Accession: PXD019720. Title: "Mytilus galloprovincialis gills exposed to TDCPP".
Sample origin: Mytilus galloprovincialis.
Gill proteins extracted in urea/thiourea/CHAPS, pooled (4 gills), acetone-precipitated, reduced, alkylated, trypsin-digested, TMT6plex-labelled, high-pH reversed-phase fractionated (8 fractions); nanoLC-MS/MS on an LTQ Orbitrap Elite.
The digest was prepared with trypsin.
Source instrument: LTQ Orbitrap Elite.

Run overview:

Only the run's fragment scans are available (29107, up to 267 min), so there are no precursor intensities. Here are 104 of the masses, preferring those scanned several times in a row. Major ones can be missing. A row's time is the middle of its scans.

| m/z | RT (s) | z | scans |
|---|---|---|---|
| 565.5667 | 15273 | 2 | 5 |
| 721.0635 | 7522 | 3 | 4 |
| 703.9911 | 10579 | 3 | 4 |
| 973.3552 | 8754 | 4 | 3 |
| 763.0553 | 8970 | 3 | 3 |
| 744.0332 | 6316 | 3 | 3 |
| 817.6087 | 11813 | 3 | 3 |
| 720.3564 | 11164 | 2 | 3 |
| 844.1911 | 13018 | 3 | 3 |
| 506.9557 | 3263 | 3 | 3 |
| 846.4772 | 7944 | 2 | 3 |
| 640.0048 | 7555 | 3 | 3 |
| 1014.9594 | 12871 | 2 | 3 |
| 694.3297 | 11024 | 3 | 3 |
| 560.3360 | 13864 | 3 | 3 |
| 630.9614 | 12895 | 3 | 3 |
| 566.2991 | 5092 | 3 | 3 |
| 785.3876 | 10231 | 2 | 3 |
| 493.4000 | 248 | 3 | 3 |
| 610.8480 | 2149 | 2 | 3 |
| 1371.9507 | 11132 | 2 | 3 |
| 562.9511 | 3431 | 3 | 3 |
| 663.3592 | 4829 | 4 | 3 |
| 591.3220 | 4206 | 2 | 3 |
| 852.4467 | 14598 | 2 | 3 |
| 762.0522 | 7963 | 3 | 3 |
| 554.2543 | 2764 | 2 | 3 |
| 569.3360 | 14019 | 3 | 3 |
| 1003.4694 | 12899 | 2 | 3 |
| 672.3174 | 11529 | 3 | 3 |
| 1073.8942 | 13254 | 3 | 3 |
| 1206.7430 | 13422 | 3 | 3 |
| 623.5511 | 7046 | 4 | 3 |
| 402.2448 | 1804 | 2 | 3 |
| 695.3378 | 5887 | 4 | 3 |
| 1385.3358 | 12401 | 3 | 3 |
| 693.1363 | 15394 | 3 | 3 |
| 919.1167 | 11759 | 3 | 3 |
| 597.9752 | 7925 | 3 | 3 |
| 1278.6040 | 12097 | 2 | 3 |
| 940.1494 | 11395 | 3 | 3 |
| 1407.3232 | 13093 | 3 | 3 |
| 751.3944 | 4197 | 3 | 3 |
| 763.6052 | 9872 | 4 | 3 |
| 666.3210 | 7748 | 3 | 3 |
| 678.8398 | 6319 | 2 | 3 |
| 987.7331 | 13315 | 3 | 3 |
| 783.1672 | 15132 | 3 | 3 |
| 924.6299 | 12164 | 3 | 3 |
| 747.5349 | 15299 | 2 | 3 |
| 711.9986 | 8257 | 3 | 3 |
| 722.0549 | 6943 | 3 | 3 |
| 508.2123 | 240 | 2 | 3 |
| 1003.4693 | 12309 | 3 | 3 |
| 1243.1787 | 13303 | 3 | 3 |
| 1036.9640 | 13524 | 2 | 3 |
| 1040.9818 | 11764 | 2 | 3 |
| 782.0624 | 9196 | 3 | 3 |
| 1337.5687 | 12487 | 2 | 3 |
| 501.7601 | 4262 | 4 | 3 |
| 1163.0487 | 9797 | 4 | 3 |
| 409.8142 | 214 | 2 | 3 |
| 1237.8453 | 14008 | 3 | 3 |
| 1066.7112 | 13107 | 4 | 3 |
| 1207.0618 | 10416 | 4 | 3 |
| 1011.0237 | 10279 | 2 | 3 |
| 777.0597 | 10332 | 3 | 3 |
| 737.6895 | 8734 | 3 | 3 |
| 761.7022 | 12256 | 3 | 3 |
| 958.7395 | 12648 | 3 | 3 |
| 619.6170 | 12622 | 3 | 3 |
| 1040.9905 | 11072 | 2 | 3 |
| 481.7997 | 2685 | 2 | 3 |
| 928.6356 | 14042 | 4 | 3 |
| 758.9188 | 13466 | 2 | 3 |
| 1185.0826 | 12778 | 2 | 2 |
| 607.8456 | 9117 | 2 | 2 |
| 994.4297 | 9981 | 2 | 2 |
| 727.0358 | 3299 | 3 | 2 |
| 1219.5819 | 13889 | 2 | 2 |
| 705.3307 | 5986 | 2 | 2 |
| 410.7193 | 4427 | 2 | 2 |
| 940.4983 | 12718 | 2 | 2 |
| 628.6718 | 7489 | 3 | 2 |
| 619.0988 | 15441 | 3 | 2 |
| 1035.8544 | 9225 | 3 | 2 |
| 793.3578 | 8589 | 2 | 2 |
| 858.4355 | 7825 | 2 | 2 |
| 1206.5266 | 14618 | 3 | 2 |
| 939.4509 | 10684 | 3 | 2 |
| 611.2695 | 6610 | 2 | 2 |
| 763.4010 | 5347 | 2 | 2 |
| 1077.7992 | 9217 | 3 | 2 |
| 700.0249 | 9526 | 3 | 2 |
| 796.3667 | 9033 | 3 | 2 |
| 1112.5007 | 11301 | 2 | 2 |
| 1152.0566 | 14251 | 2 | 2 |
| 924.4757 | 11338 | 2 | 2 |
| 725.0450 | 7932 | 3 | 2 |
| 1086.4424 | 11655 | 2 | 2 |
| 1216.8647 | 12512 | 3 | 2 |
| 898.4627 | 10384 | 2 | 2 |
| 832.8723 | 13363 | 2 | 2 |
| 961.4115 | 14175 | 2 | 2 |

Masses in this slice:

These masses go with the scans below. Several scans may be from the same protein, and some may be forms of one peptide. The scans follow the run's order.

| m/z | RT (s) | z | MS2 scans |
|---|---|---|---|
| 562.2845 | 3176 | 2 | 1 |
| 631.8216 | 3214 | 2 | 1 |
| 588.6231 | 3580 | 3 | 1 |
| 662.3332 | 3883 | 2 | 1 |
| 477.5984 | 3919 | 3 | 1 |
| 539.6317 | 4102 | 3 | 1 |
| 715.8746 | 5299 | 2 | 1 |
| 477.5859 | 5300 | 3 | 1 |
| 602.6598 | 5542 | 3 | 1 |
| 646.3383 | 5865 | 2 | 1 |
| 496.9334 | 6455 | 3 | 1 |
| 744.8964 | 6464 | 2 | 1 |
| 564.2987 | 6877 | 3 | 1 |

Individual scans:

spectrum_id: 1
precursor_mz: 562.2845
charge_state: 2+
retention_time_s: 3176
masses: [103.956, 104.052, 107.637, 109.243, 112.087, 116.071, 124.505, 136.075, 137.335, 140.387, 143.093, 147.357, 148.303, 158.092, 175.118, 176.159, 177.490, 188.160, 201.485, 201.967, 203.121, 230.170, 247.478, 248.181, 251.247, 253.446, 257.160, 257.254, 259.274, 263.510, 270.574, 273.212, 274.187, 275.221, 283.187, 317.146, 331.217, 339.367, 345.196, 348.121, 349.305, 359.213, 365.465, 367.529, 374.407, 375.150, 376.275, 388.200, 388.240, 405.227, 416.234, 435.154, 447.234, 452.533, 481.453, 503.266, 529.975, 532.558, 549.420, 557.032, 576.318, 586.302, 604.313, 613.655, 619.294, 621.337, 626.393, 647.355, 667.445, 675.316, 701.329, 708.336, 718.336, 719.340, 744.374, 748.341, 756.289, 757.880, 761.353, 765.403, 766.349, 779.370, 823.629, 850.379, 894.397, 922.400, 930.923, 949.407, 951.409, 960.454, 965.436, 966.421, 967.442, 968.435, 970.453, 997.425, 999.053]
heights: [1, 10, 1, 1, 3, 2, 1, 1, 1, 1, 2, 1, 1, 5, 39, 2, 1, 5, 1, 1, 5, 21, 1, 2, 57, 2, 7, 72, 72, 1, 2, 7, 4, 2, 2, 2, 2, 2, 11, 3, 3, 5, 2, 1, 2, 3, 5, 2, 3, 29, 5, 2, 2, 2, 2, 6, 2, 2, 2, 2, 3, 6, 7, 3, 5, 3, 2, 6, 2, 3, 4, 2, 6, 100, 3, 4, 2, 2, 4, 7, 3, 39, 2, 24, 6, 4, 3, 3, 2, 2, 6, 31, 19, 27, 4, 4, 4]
Fragment ions:
y1 +R 175.12
y2 +V 274.19
y3 +M 405.23
y6 +STD 708.34
y7 +A 779.37
b1 +(+229.16)-D 345.20
b2 +A 416.23
b3 +S 503.27
b4 +T 604.31
b5 +D 719.34
b6 +M 850.38
y1-NH3 158.09
y2-NH3 257.16
y3-NH3 388.20
y7-H2O 761.35
b4-H2O 586.30
b5-H2O 701.33
a2 388.24
a4 576.32
internal-TDM 348.12
internal-ASTD 375.15
internal-STDM 435.15
imm. M 104.05
imm. R-NH3 112.09
whole tag 230.17
Interpretation: (+229.16)-DASTDMVR - 0.99
Source protein: 26S proteasome regulatory subunit N2 (MGAL_10B036886, A0A8B6FQD5)

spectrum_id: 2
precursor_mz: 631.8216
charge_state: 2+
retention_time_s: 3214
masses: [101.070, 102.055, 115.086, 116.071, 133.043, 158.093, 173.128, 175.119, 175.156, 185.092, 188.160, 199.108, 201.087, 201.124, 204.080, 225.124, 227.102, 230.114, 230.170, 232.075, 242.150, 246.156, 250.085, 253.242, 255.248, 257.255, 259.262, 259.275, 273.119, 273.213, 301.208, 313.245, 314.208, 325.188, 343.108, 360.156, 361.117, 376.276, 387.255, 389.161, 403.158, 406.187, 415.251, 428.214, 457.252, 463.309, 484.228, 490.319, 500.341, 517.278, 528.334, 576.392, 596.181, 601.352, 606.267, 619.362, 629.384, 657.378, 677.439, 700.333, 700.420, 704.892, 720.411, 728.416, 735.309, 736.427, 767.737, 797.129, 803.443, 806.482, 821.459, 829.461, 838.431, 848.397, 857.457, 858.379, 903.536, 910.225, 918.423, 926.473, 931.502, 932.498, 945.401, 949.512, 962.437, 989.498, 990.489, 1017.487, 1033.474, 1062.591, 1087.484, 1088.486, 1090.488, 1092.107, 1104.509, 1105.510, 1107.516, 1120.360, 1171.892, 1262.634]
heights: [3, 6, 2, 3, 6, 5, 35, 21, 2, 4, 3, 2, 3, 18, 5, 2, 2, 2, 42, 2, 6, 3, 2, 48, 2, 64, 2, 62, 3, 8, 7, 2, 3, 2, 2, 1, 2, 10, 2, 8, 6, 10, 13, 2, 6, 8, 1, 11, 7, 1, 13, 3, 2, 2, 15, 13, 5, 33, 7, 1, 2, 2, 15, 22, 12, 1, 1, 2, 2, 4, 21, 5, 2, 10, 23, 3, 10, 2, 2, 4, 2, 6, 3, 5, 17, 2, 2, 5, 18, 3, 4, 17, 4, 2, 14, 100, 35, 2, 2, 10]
Fragment ions:
y1 +R 175.12
y2 +A 246.16
y3 +C(+57.02) 406.19
y5 +AE 606.27
y6 +E 735.31
y7 +L 848.40
y8 +N 962.44
b1 +(+229.16)-A 301.21
b2 +N 415.25
b3 +L 528.33
b4 +E 657.38
b5 +A 728.42
b6 +E 857.46
b7 +C(+57.02) 1017.49
y1-NH3 158.09
y3-NH3 389.16
a1 273.21
a2 387.26
a3 500.34
a4 629.38
a5 700.42
a6 829.46
a7 989.50
parent 1262.63
internal-AEC(+57.02)-H2O 343.11
internal-AEC(+57.02) 361.12
internal-NLEA 428.21
imm. E 102.06
imm. C(cam) 133.04
whole tag 230.17
Interpretation: (+229.16)-ANLEAEC(+57.02)AR - 0.99
Source protein: Paramyosin (O96064)

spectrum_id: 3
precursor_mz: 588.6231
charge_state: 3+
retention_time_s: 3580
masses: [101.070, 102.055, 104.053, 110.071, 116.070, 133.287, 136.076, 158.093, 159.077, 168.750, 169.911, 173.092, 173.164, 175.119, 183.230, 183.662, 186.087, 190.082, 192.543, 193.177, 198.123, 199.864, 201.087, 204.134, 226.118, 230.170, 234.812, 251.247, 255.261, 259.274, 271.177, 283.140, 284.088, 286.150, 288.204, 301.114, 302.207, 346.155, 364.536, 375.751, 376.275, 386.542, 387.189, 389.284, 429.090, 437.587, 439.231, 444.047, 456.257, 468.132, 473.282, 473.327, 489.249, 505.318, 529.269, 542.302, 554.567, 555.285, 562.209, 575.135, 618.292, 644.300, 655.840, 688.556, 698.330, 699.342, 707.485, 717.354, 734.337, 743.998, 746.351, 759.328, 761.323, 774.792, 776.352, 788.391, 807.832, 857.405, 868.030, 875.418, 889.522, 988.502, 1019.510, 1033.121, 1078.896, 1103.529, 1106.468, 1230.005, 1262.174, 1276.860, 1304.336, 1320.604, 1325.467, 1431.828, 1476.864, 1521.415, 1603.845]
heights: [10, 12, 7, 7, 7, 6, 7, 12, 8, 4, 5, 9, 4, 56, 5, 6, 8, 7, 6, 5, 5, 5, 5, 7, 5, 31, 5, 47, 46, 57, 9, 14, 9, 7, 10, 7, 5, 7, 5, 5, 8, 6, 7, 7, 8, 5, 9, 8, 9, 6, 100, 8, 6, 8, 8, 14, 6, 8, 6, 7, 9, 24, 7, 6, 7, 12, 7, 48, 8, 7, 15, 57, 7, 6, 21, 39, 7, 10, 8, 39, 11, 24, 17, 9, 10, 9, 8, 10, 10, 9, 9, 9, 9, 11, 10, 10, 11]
Fragment ions:
y1 +R 175.12
y2 +L 288.20
y4 +GQ 473.28
y6 +EN(+0.98) 717.35
y7 +A 788.39
y8 +S 875.42
y9 +L 988.50
y10 +D 1103.53
b4 776.35
y1-NH3 158.09
y2-NH3 271.18
y4-NH3 456.26
y5-NH3^2 286.15
y6-H2O 699.34
y8-H2O 857.41
b2-NH3 529.27
b3-NH3 644.30
b4-NH3 759.33
internal-N(+0.98)GQ 301.11
internal-DLSA 387.19
imm. Q 101.07
imm. E 102.06
whole tag 230.17
Interpretation: (+229.16)-RC(+57.02)DDLSAEN(+0.98)GQLR - 0.99
Source protein: Paramyosin (O96064)

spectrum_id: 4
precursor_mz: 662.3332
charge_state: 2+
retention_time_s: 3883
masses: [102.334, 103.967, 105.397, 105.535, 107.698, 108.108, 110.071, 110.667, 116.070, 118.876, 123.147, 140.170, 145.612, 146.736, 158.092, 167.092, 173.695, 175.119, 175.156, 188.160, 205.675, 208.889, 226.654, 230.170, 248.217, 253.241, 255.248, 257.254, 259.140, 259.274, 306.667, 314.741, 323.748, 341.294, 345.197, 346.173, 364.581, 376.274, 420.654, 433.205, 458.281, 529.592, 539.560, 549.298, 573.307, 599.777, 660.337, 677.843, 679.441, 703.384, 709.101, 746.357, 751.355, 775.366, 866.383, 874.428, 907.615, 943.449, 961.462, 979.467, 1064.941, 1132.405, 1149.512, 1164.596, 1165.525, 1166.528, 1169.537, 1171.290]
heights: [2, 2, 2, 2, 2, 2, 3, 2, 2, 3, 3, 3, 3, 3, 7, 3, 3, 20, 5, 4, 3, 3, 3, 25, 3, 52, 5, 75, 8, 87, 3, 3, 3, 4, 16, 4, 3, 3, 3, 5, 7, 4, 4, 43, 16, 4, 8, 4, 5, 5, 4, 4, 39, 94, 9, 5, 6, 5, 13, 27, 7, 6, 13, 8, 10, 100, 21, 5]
Fragment ions:
y1 +R 175.12
y5 549.30
y7 +SD 751.36
y8 +D 866.38
y9 +L 979.47
b1 +(+229.16)-D 345.20
b2 +L 458.28
b3 +D 573.31
b4 +S 660.34
b5 +D 775.37
b6 +V 874.43
b7 +S 961.46
y1-NH3 158.09
y2-NH3 259.14
y3-NH3 346.17
y4-NH3 433.21
b7-H2O 943.45
whole tag 230.17
Interpretation: (+229.16)-DLDSDVSSTR - 0.99
Source protein: Paramyosin (O96064)

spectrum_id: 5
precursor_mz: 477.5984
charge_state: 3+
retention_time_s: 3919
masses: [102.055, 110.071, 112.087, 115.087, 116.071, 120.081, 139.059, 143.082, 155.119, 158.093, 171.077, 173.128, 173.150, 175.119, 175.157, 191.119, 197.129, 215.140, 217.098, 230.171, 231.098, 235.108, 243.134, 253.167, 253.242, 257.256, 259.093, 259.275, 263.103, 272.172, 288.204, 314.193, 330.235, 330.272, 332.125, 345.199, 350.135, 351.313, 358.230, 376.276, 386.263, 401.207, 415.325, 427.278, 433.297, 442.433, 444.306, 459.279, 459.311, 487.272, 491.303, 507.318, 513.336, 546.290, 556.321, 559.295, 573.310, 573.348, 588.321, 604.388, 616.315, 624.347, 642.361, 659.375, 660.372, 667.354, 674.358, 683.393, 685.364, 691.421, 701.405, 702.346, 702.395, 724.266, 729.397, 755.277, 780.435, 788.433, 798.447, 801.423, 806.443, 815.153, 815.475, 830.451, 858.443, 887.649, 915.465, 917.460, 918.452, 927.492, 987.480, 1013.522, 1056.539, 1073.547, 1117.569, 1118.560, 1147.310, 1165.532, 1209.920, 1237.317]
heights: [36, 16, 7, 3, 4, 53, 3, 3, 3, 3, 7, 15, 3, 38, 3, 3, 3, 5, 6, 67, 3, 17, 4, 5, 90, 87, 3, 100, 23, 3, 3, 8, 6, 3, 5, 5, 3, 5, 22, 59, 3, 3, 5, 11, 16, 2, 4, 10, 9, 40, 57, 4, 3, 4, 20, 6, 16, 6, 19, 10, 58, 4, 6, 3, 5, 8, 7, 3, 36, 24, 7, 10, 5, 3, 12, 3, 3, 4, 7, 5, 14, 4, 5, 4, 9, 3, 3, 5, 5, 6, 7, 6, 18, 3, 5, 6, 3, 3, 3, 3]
Fragment ions:
y1 +R 175.12
y3 +IR 444.31
y4 +E 573.35
y5 +E 702.40
y6 +L 815.48
b1 +(+229.16)-Q 358.23
b2 +E 487.27
b3 +E 616.32
b4 +L 729.40
b5 +E 858.44
b6 +E 987.48
y1-NH3 158.09
y2-NH3 314.19
y3-NH3 427.28
y4-NH3 556.32
y5-NH3 685.36
y6-NH3 798.45
y7-NH3 927.49
y8-NH3 1056.54
a1 330.24
a2 459.28
a3 588.32
a4 701.41
a5 830.45
imm. E 102.06
imm. R-NH3 112.09
whole tag 230.17
Interpretation: (+229.16)-QEELEEIRR - 0.99
Source protein: Paramyosin (O96064)

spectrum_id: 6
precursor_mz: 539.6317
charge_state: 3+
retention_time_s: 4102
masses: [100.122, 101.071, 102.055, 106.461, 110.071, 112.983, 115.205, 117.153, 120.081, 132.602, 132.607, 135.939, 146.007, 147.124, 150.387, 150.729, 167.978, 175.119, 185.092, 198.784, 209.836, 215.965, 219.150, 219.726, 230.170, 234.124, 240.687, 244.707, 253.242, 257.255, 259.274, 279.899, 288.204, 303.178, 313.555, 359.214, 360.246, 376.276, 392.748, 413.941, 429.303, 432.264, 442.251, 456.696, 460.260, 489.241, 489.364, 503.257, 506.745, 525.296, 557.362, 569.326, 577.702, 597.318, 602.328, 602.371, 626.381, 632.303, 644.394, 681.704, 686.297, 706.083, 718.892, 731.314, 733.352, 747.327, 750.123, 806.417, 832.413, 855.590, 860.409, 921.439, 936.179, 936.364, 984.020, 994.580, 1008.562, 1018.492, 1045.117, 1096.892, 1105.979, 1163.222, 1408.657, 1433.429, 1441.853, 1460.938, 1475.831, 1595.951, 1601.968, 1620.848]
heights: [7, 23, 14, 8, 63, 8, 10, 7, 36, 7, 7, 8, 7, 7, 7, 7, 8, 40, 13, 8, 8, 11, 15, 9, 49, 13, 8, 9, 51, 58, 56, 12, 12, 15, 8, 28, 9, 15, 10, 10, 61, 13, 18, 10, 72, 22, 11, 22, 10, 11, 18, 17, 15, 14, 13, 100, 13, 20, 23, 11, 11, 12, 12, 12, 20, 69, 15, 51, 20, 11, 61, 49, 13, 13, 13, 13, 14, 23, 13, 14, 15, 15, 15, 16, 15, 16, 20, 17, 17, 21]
Fragment ions:
y1 +R 175.12
y2 +Q 303.18
y4 +AE 503.26
y5 +E 632.30
y6 +D 747.33
y7 +I 860.41
b2 +K(+229.16)A 429.30
b3 +Q 557.36
b4 +S 644.39
b4-H2O 626.38
imm. Q 101.07
imm. E 102.06
whole tag 230.17
Interpretation: K(+229.16)AQSLIDEAEQR - 0.99
Source protein: Paramyosin (O96064)

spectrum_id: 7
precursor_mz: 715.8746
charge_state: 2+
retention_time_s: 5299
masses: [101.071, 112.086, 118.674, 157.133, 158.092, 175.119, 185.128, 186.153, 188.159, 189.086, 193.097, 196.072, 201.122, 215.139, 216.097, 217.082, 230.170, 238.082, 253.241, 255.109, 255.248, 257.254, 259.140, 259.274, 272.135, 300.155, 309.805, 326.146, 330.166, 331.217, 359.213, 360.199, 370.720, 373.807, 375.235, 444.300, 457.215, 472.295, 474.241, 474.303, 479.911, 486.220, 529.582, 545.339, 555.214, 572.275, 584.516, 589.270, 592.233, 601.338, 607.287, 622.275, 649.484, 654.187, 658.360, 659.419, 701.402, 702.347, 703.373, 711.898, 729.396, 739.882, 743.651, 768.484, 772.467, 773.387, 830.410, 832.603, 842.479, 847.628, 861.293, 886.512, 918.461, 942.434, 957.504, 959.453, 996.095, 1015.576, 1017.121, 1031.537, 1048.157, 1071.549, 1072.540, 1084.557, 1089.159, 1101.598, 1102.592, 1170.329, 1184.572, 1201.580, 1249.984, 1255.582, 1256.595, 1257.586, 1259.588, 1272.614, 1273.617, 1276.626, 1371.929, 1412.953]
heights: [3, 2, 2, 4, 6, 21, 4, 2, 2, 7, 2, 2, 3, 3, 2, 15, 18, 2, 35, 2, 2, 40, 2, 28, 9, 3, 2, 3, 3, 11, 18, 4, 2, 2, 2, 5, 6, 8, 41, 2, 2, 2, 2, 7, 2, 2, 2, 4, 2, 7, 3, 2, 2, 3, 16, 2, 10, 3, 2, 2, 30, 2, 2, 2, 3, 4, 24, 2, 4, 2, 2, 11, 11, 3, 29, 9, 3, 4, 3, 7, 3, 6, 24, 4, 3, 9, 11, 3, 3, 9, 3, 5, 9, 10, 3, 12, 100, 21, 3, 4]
Fragment ions:
y1 +R 175.12
y3 +AN 360.20
y4 +N 474.24
y5 +D 589.27
y6 +L 702.35
y7 +A 773.39
y8 +G 830.41
y9 +E 959.45
y10 +L 1072.54
b1 +(+229.16)-E 359.21
b2 +L 472.30
b3 +E 601.34
b4 +G 658.36
b5 +A 729.40
b6 +L 842.48
b7 +D 957.50
b8 +N 1071.55
y1-NH3 158.09
y2-NH3 272.14
y4-NH3 457.22
y9-NH3 942.43
a1 331.22
a2 444.30
a5 701.40
internal-LEG 300.16
imm. R-NH3 112.09
whole tag 230.17
Interpretation: (+229.16)-ELEGALDNANR - 0.99
Source protein: Paramyosin (O96064)

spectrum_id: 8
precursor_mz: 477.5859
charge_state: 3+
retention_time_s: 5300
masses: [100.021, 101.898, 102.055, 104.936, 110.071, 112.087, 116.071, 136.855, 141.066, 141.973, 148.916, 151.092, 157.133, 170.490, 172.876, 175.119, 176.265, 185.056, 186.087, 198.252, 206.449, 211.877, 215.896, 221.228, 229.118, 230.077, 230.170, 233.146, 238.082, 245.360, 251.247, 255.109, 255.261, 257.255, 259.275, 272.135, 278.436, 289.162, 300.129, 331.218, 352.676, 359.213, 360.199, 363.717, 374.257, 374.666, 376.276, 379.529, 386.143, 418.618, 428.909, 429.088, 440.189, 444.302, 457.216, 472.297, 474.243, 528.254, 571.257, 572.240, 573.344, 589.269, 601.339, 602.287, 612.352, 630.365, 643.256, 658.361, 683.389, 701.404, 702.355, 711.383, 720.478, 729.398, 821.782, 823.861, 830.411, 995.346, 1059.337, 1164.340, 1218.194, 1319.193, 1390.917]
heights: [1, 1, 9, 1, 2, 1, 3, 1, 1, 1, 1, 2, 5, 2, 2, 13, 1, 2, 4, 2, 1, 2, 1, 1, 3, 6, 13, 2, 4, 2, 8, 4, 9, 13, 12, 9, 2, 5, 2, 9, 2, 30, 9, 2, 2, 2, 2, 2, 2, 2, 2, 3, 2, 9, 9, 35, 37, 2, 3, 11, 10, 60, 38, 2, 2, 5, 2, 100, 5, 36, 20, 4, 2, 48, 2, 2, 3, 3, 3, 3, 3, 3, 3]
The same neutral mass as scan 7, at another charge and at about the same time. Shared peaks include that scan's b4, b5, y1, y3, y4, y5, y6 and y8.
Fragment ions:
y1 +R 175.12
y2 +N 289.16
y3 +A 360.20
y4 +N 474.24
y5 +D 589.27
y6 +L 702.36
y8 +GA 830.41
b1 +(+229.16)-E 359.21
b2 +L 472.30
b3 +E 601.34
b4 +G 658.36
b5 +A 729.40
y2-NH3 272.14
y4-NH3 457.22
y5-H2O 571.26
y5-NH3 572.24
y10-NH3^2 528.25
b5-H2O 711.38
a1 331.22
a2 444.30
a3 573.34
a4 630.37
a5 701.40
internal-NA 186.09
internal-LD 229.12
internal-DN 230.08
internal-NAN 300.13
imm. E 102.06
imm. R-NH3 112.09
whole tag 230.17
Interpretation: (+229.16)-ELEGALDNANR - 0.99
Source protein: Paramyosin (O96064)

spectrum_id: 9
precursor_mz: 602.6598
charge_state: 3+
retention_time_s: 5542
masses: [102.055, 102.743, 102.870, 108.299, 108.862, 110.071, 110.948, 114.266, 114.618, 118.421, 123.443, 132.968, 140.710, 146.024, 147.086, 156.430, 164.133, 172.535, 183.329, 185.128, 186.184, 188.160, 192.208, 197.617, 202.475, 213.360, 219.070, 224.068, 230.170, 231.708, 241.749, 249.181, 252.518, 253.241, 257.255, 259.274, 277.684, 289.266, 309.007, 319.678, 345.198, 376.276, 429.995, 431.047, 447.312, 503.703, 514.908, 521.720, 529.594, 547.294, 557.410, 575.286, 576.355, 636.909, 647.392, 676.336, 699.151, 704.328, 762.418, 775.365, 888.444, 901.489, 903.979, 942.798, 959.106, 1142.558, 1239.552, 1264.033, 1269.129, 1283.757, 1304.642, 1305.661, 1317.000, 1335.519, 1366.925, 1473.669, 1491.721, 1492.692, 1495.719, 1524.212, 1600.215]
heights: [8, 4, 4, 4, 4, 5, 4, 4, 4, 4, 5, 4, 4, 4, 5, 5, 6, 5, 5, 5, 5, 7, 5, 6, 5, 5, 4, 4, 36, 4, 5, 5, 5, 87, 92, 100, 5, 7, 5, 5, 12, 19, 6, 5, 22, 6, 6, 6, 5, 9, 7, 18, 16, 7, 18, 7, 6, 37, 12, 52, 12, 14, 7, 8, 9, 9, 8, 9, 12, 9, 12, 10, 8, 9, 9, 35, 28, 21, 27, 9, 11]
Fragment ions:
y1 +K(+229.16) 376.28
y2 +A 447.31
y3 +E 576.36
y4 +A 647.39
y5 +D 762.42
b1 +(+229.16)-D 345.20
b3 +TE 575.29
b4 +E 704.33
b5 +A 775.37
b6 +L 888.44
y6-NH3 901.49
b8-NH3 1142.56
a3 547.29
a4 676.34
imm. E 102.06
whole tag 230.17
Interpretation: (+229.16)-DTEEALRDAEAK(+229.16) - 0.99
Source protein: Paramyosin (O96064)

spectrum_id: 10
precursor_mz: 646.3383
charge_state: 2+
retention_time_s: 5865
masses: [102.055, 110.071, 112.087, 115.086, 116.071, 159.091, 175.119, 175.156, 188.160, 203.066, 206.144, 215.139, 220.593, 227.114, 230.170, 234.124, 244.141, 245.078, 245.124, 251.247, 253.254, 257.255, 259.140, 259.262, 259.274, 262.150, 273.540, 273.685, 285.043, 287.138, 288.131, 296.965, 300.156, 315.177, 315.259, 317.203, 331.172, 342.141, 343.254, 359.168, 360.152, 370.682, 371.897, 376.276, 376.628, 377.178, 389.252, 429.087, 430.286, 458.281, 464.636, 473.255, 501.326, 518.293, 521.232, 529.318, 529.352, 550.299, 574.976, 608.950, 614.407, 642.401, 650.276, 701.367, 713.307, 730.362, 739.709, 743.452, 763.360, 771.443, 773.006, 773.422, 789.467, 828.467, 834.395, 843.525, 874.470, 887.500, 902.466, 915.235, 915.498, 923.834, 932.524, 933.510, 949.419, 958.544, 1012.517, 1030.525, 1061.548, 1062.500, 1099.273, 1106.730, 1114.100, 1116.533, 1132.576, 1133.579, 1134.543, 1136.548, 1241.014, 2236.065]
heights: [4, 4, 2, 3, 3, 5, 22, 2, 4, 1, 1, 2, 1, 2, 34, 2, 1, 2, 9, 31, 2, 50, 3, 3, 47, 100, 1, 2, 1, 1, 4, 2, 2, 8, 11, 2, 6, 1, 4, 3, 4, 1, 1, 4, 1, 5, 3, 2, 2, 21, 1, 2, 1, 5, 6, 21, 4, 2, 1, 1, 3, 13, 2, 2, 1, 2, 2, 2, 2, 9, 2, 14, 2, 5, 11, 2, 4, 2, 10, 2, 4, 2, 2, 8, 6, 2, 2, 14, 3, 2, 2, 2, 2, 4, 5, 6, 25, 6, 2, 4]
Fragment ions:
y1 +R 175.12
y2 +S 262.15
y3 +N(+0.98) 377.18
y5 +GS 521.23
y6 +E 650.28
y7 +L 763.36
y8 +A 834.40
y9 +D 949.42
b1 +(+229.16)-I 343.25
b2 +D 458.28
b3 +A 529.32
b4 +L 642.40
b5 +E 771.44
b6 +G 828.47
b7 +S 915.50
b8 +N(+0.98) 1030.53
y2-H2O 244.14
y2-NH3 245.12
y3-H2O 359.17
y3-NH3 360.15
b8-H2O 1012.52
a1 315.26
a2 430.29
a3 501.33
a4 614.41
a5 743.45
a7 887.50
internal-SN(+0.98) 203.07
internal-DAL 300.16
imm. E 102.06
imm. R-NH3 112.09
whole tag 230.17
Interpretation: (+229.16)-IDALEGSN(+0.98)SR - 0.99
Source protein: Paramyosin (O96064)

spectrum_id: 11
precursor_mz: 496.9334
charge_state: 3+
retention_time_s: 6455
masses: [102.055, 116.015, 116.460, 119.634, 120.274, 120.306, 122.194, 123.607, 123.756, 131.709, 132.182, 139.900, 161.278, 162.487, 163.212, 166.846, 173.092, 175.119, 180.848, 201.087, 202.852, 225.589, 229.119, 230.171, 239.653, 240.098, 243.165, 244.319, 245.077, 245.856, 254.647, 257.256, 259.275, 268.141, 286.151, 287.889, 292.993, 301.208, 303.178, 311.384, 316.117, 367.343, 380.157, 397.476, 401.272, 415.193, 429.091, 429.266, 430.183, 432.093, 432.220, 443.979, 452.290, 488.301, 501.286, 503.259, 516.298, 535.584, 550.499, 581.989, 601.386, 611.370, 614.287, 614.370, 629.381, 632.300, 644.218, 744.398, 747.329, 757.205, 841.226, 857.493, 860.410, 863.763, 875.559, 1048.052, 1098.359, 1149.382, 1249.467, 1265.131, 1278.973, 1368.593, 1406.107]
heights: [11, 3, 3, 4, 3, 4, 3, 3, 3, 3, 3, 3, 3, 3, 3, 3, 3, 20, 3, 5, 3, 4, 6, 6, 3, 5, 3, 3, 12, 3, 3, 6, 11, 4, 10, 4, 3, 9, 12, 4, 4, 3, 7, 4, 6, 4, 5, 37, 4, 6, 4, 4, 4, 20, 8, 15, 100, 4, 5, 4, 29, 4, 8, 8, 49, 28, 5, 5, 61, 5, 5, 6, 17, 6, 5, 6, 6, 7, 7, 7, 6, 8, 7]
Compared with scan 6, this peptide measures about 128.09 Da lighter. Shared peaks include that scan's y1, y2, y4, y5, y6 and y7. Shifted by that mass: that scan's b2 to 301.21 (b1 here), b3 to 429.27 (b2 here), b4 to 516.30 (b3 here).
Fragment ions:
y1 +R 175.12
y2 +Q 303.18
y3 +E 432.22
y4 +A 503.26
y5 +E 632.30
y6 +D 747.33
y7 +I 860.41
b1 +(+229.16)-A 301.21
b2 +Q 429.27
b3 +S 516.30
b4 +L 629.38
b6 +ID 857.49
y2-NH3 286.15
y3-NH3 415.19
y5-H2O 614.29
b4-H2O 611.37
a2 401.27
a3 488.30
a4 601.39
internal-EA-CO 173.09
internal-EA 201.09
internal-ID 229.12
internal-DE 245.08
internal-DEA 316.12
imm. E 102.06
whole tag 230.17
Interpretation: (+229.16)-AQSLIDEAEQR - 0.99
Source protein: Paramyosin (O96064)

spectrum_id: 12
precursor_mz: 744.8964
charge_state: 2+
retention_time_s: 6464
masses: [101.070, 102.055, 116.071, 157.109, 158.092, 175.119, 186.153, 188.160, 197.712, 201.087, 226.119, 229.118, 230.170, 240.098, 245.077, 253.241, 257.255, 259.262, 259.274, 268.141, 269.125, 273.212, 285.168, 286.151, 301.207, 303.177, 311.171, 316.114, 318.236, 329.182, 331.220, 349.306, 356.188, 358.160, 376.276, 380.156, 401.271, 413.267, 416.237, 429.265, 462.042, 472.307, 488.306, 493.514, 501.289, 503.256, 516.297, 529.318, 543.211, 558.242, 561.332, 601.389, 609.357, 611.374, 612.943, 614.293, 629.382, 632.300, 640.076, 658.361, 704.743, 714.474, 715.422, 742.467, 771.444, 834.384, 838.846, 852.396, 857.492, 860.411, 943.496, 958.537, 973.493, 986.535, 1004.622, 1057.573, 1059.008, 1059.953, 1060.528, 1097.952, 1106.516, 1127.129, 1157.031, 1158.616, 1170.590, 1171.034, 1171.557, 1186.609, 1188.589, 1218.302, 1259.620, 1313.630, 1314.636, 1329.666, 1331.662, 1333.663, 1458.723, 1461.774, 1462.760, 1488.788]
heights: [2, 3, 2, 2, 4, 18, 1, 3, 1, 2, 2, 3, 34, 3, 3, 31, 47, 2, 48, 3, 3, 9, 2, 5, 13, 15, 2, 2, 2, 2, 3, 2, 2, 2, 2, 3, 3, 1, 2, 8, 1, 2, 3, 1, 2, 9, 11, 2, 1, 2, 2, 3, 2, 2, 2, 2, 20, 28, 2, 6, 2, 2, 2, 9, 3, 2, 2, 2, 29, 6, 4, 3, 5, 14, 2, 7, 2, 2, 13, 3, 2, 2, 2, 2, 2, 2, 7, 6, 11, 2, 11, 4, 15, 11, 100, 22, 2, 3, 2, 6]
The same neutral mass as scan 11, in a different charge state and at about the same time. Recurring here: that scan's b3, b4, b6, y1, y2, y4, y5 and y7.
Fragment ions:
y1 +R 175.12
y2 +Q 303.18
y4 +AE 503.26
y5 +E 632.30
y7 +ID 860.41
y8 +L 973.49
y9 +S 1060.53
y10 +Q 1188.59
b1 +(+229.16)-A 301.21
b2 +Q 429.27
b3 +S 516.30
b4 +L 629.38
b5 +I 742.47
b6 +D 857.49
b7 +E 986.54
b8 +A 1057.57
b9 +E 1186.61
y1-H2O 157.11
y1-NH3 158.09
y2-H2O 285.17
y2-NH3 286.15
y5-H2O 614.29
y10-NH3 1171.56
b4-H2O 611.37
a1 273.21
a2 401.27
a3 488.31
a4 601.39
a5 714.47
a7 958.54
a9 1158.62
parent 1488.79
internal-QSL-H2O 311.17
internal-DEA 316.11
internal-QSL 329.18
internal-IDE 358.16
imm. Q 101.07
imm. E 102.06
whole tag 230.17
Interpretation: (+229.16)-AQSLIDEAEQR - 0.99
Source protein: Paramyosin (O96064)

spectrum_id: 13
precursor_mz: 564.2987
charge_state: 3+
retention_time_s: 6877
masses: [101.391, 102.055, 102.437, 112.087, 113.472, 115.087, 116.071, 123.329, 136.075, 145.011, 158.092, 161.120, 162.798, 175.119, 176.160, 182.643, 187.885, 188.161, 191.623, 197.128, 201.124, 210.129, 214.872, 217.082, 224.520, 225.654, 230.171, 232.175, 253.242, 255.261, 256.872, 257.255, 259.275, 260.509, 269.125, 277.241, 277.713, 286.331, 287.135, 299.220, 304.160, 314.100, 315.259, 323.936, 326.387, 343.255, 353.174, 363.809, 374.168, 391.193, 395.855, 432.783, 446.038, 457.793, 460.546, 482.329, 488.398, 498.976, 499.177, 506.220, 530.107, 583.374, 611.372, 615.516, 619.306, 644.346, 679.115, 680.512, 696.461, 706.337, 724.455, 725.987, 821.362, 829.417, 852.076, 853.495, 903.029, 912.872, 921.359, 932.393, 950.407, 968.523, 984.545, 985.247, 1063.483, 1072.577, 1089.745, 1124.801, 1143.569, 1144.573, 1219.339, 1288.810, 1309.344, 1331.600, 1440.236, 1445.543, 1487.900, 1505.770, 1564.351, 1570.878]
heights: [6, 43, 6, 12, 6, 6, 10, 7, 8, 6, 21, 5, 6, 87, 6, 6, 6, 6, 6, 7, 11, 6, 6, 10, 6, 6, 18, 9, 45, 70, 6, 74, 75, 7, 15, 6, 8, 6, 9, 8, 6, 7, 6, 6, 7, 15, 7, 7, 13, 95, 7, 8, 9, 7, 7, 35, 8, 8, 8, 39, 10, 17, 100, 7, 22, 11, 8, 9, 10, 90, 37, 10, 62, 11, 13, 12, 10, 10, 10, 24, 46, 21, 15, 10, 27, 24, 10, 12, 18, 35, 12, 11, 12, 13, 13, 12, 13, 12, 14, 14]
Fragment ions:
y1 +R 175.12
y2 +E 304.16
y3 +S 391.19
y4 +D 506.22
y5 +L 619.31
y6 +S 706.34
y7 +D 821.36
y8 +E 950.41
y9 +L 1063.48
b1 +(+229.16)-I 343.26
b7 1072.58
y1-NH3 158.09
y2-NH3 287.14
y3-NH3 374.17
y8-H2O 932.39
y11-NH3 1331.60
b2-NH3 482.33
b3-NH3 611.37
b4-NH3 724.46
b5-NH3 853.50
b6-NH3 968.52
a1 315.26
internal-SL 201.12
internal-SE 217.08
imm. E 102.06
imm. R-NH3 112.09
whole tag 230.17
Interpretation: (+229.16)-IRELEDSLDSER - 0.99
Source protein: Paramyosin (O96064)

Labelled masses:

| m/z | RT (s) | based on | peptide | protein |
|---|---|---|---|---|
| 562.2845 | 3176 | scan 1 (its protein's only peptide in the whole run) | (+229.16)-DASTDMVR | 26S proteasome regulatory subunit N2 (A0A8B6FQD5) (rests on one peptide) |
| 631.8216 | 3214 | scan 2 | (+229.16)-ANLEAEC(+57.02)AR | Paramyosin (O96064) |
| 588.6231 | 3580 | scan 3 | (+229.16)-RC(+57.02)DDLSAEN(+0.98)GQLR | Paramyosin (O96064) |
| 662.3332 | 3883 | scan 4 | (+229.16)-DLDSDVSSTR | Paramyosin (O96064) |
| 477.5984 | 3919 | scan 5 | (+229.16)-QEELEEIRR | Paramyosin (O96064) |
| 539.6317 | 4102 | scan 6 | K(+229.16)AQSLIDEAEQR | Paramyosin (O96064) |
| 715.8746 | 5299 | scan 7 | (+229.16)-ELEGALDNANR | Paramyosin (O96064) |
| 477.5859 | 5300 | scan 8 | (+229.16)-ELEGALDNANR | Paramyosin (O96064) |
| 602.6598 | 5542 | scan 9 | (+229.16)-DTEEALRDAEAK(+229.16) | Paramyosin (O96064) |
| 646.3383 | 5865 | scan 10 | (+229.16)-IDALEGSN(+0.98)SR | Paramyosin (O96064) |
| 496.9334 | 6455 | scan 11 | (+229.16)-AQSLIDEAEQR | Paramyosin (O96064) |
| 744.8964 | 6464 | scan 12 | (+229.16)-AQSLIDEAEQR | Paramyosin (O96064) |
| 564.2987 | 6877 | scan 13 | (+229.16)-IRELEDSLDSER | Paramyosin (O96064) |

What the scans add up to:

- Scans 2, 3, 4, 5, 6, 7, 8, 9, 10, 11, 12 and 13: 10 peptides of Paramyosin (O96064). These scans cover residues 7-16, 40-51, 174-183, 308-316, 384-396, 400-408, 471-482, 550-560 and 824-835 of its 864 residues.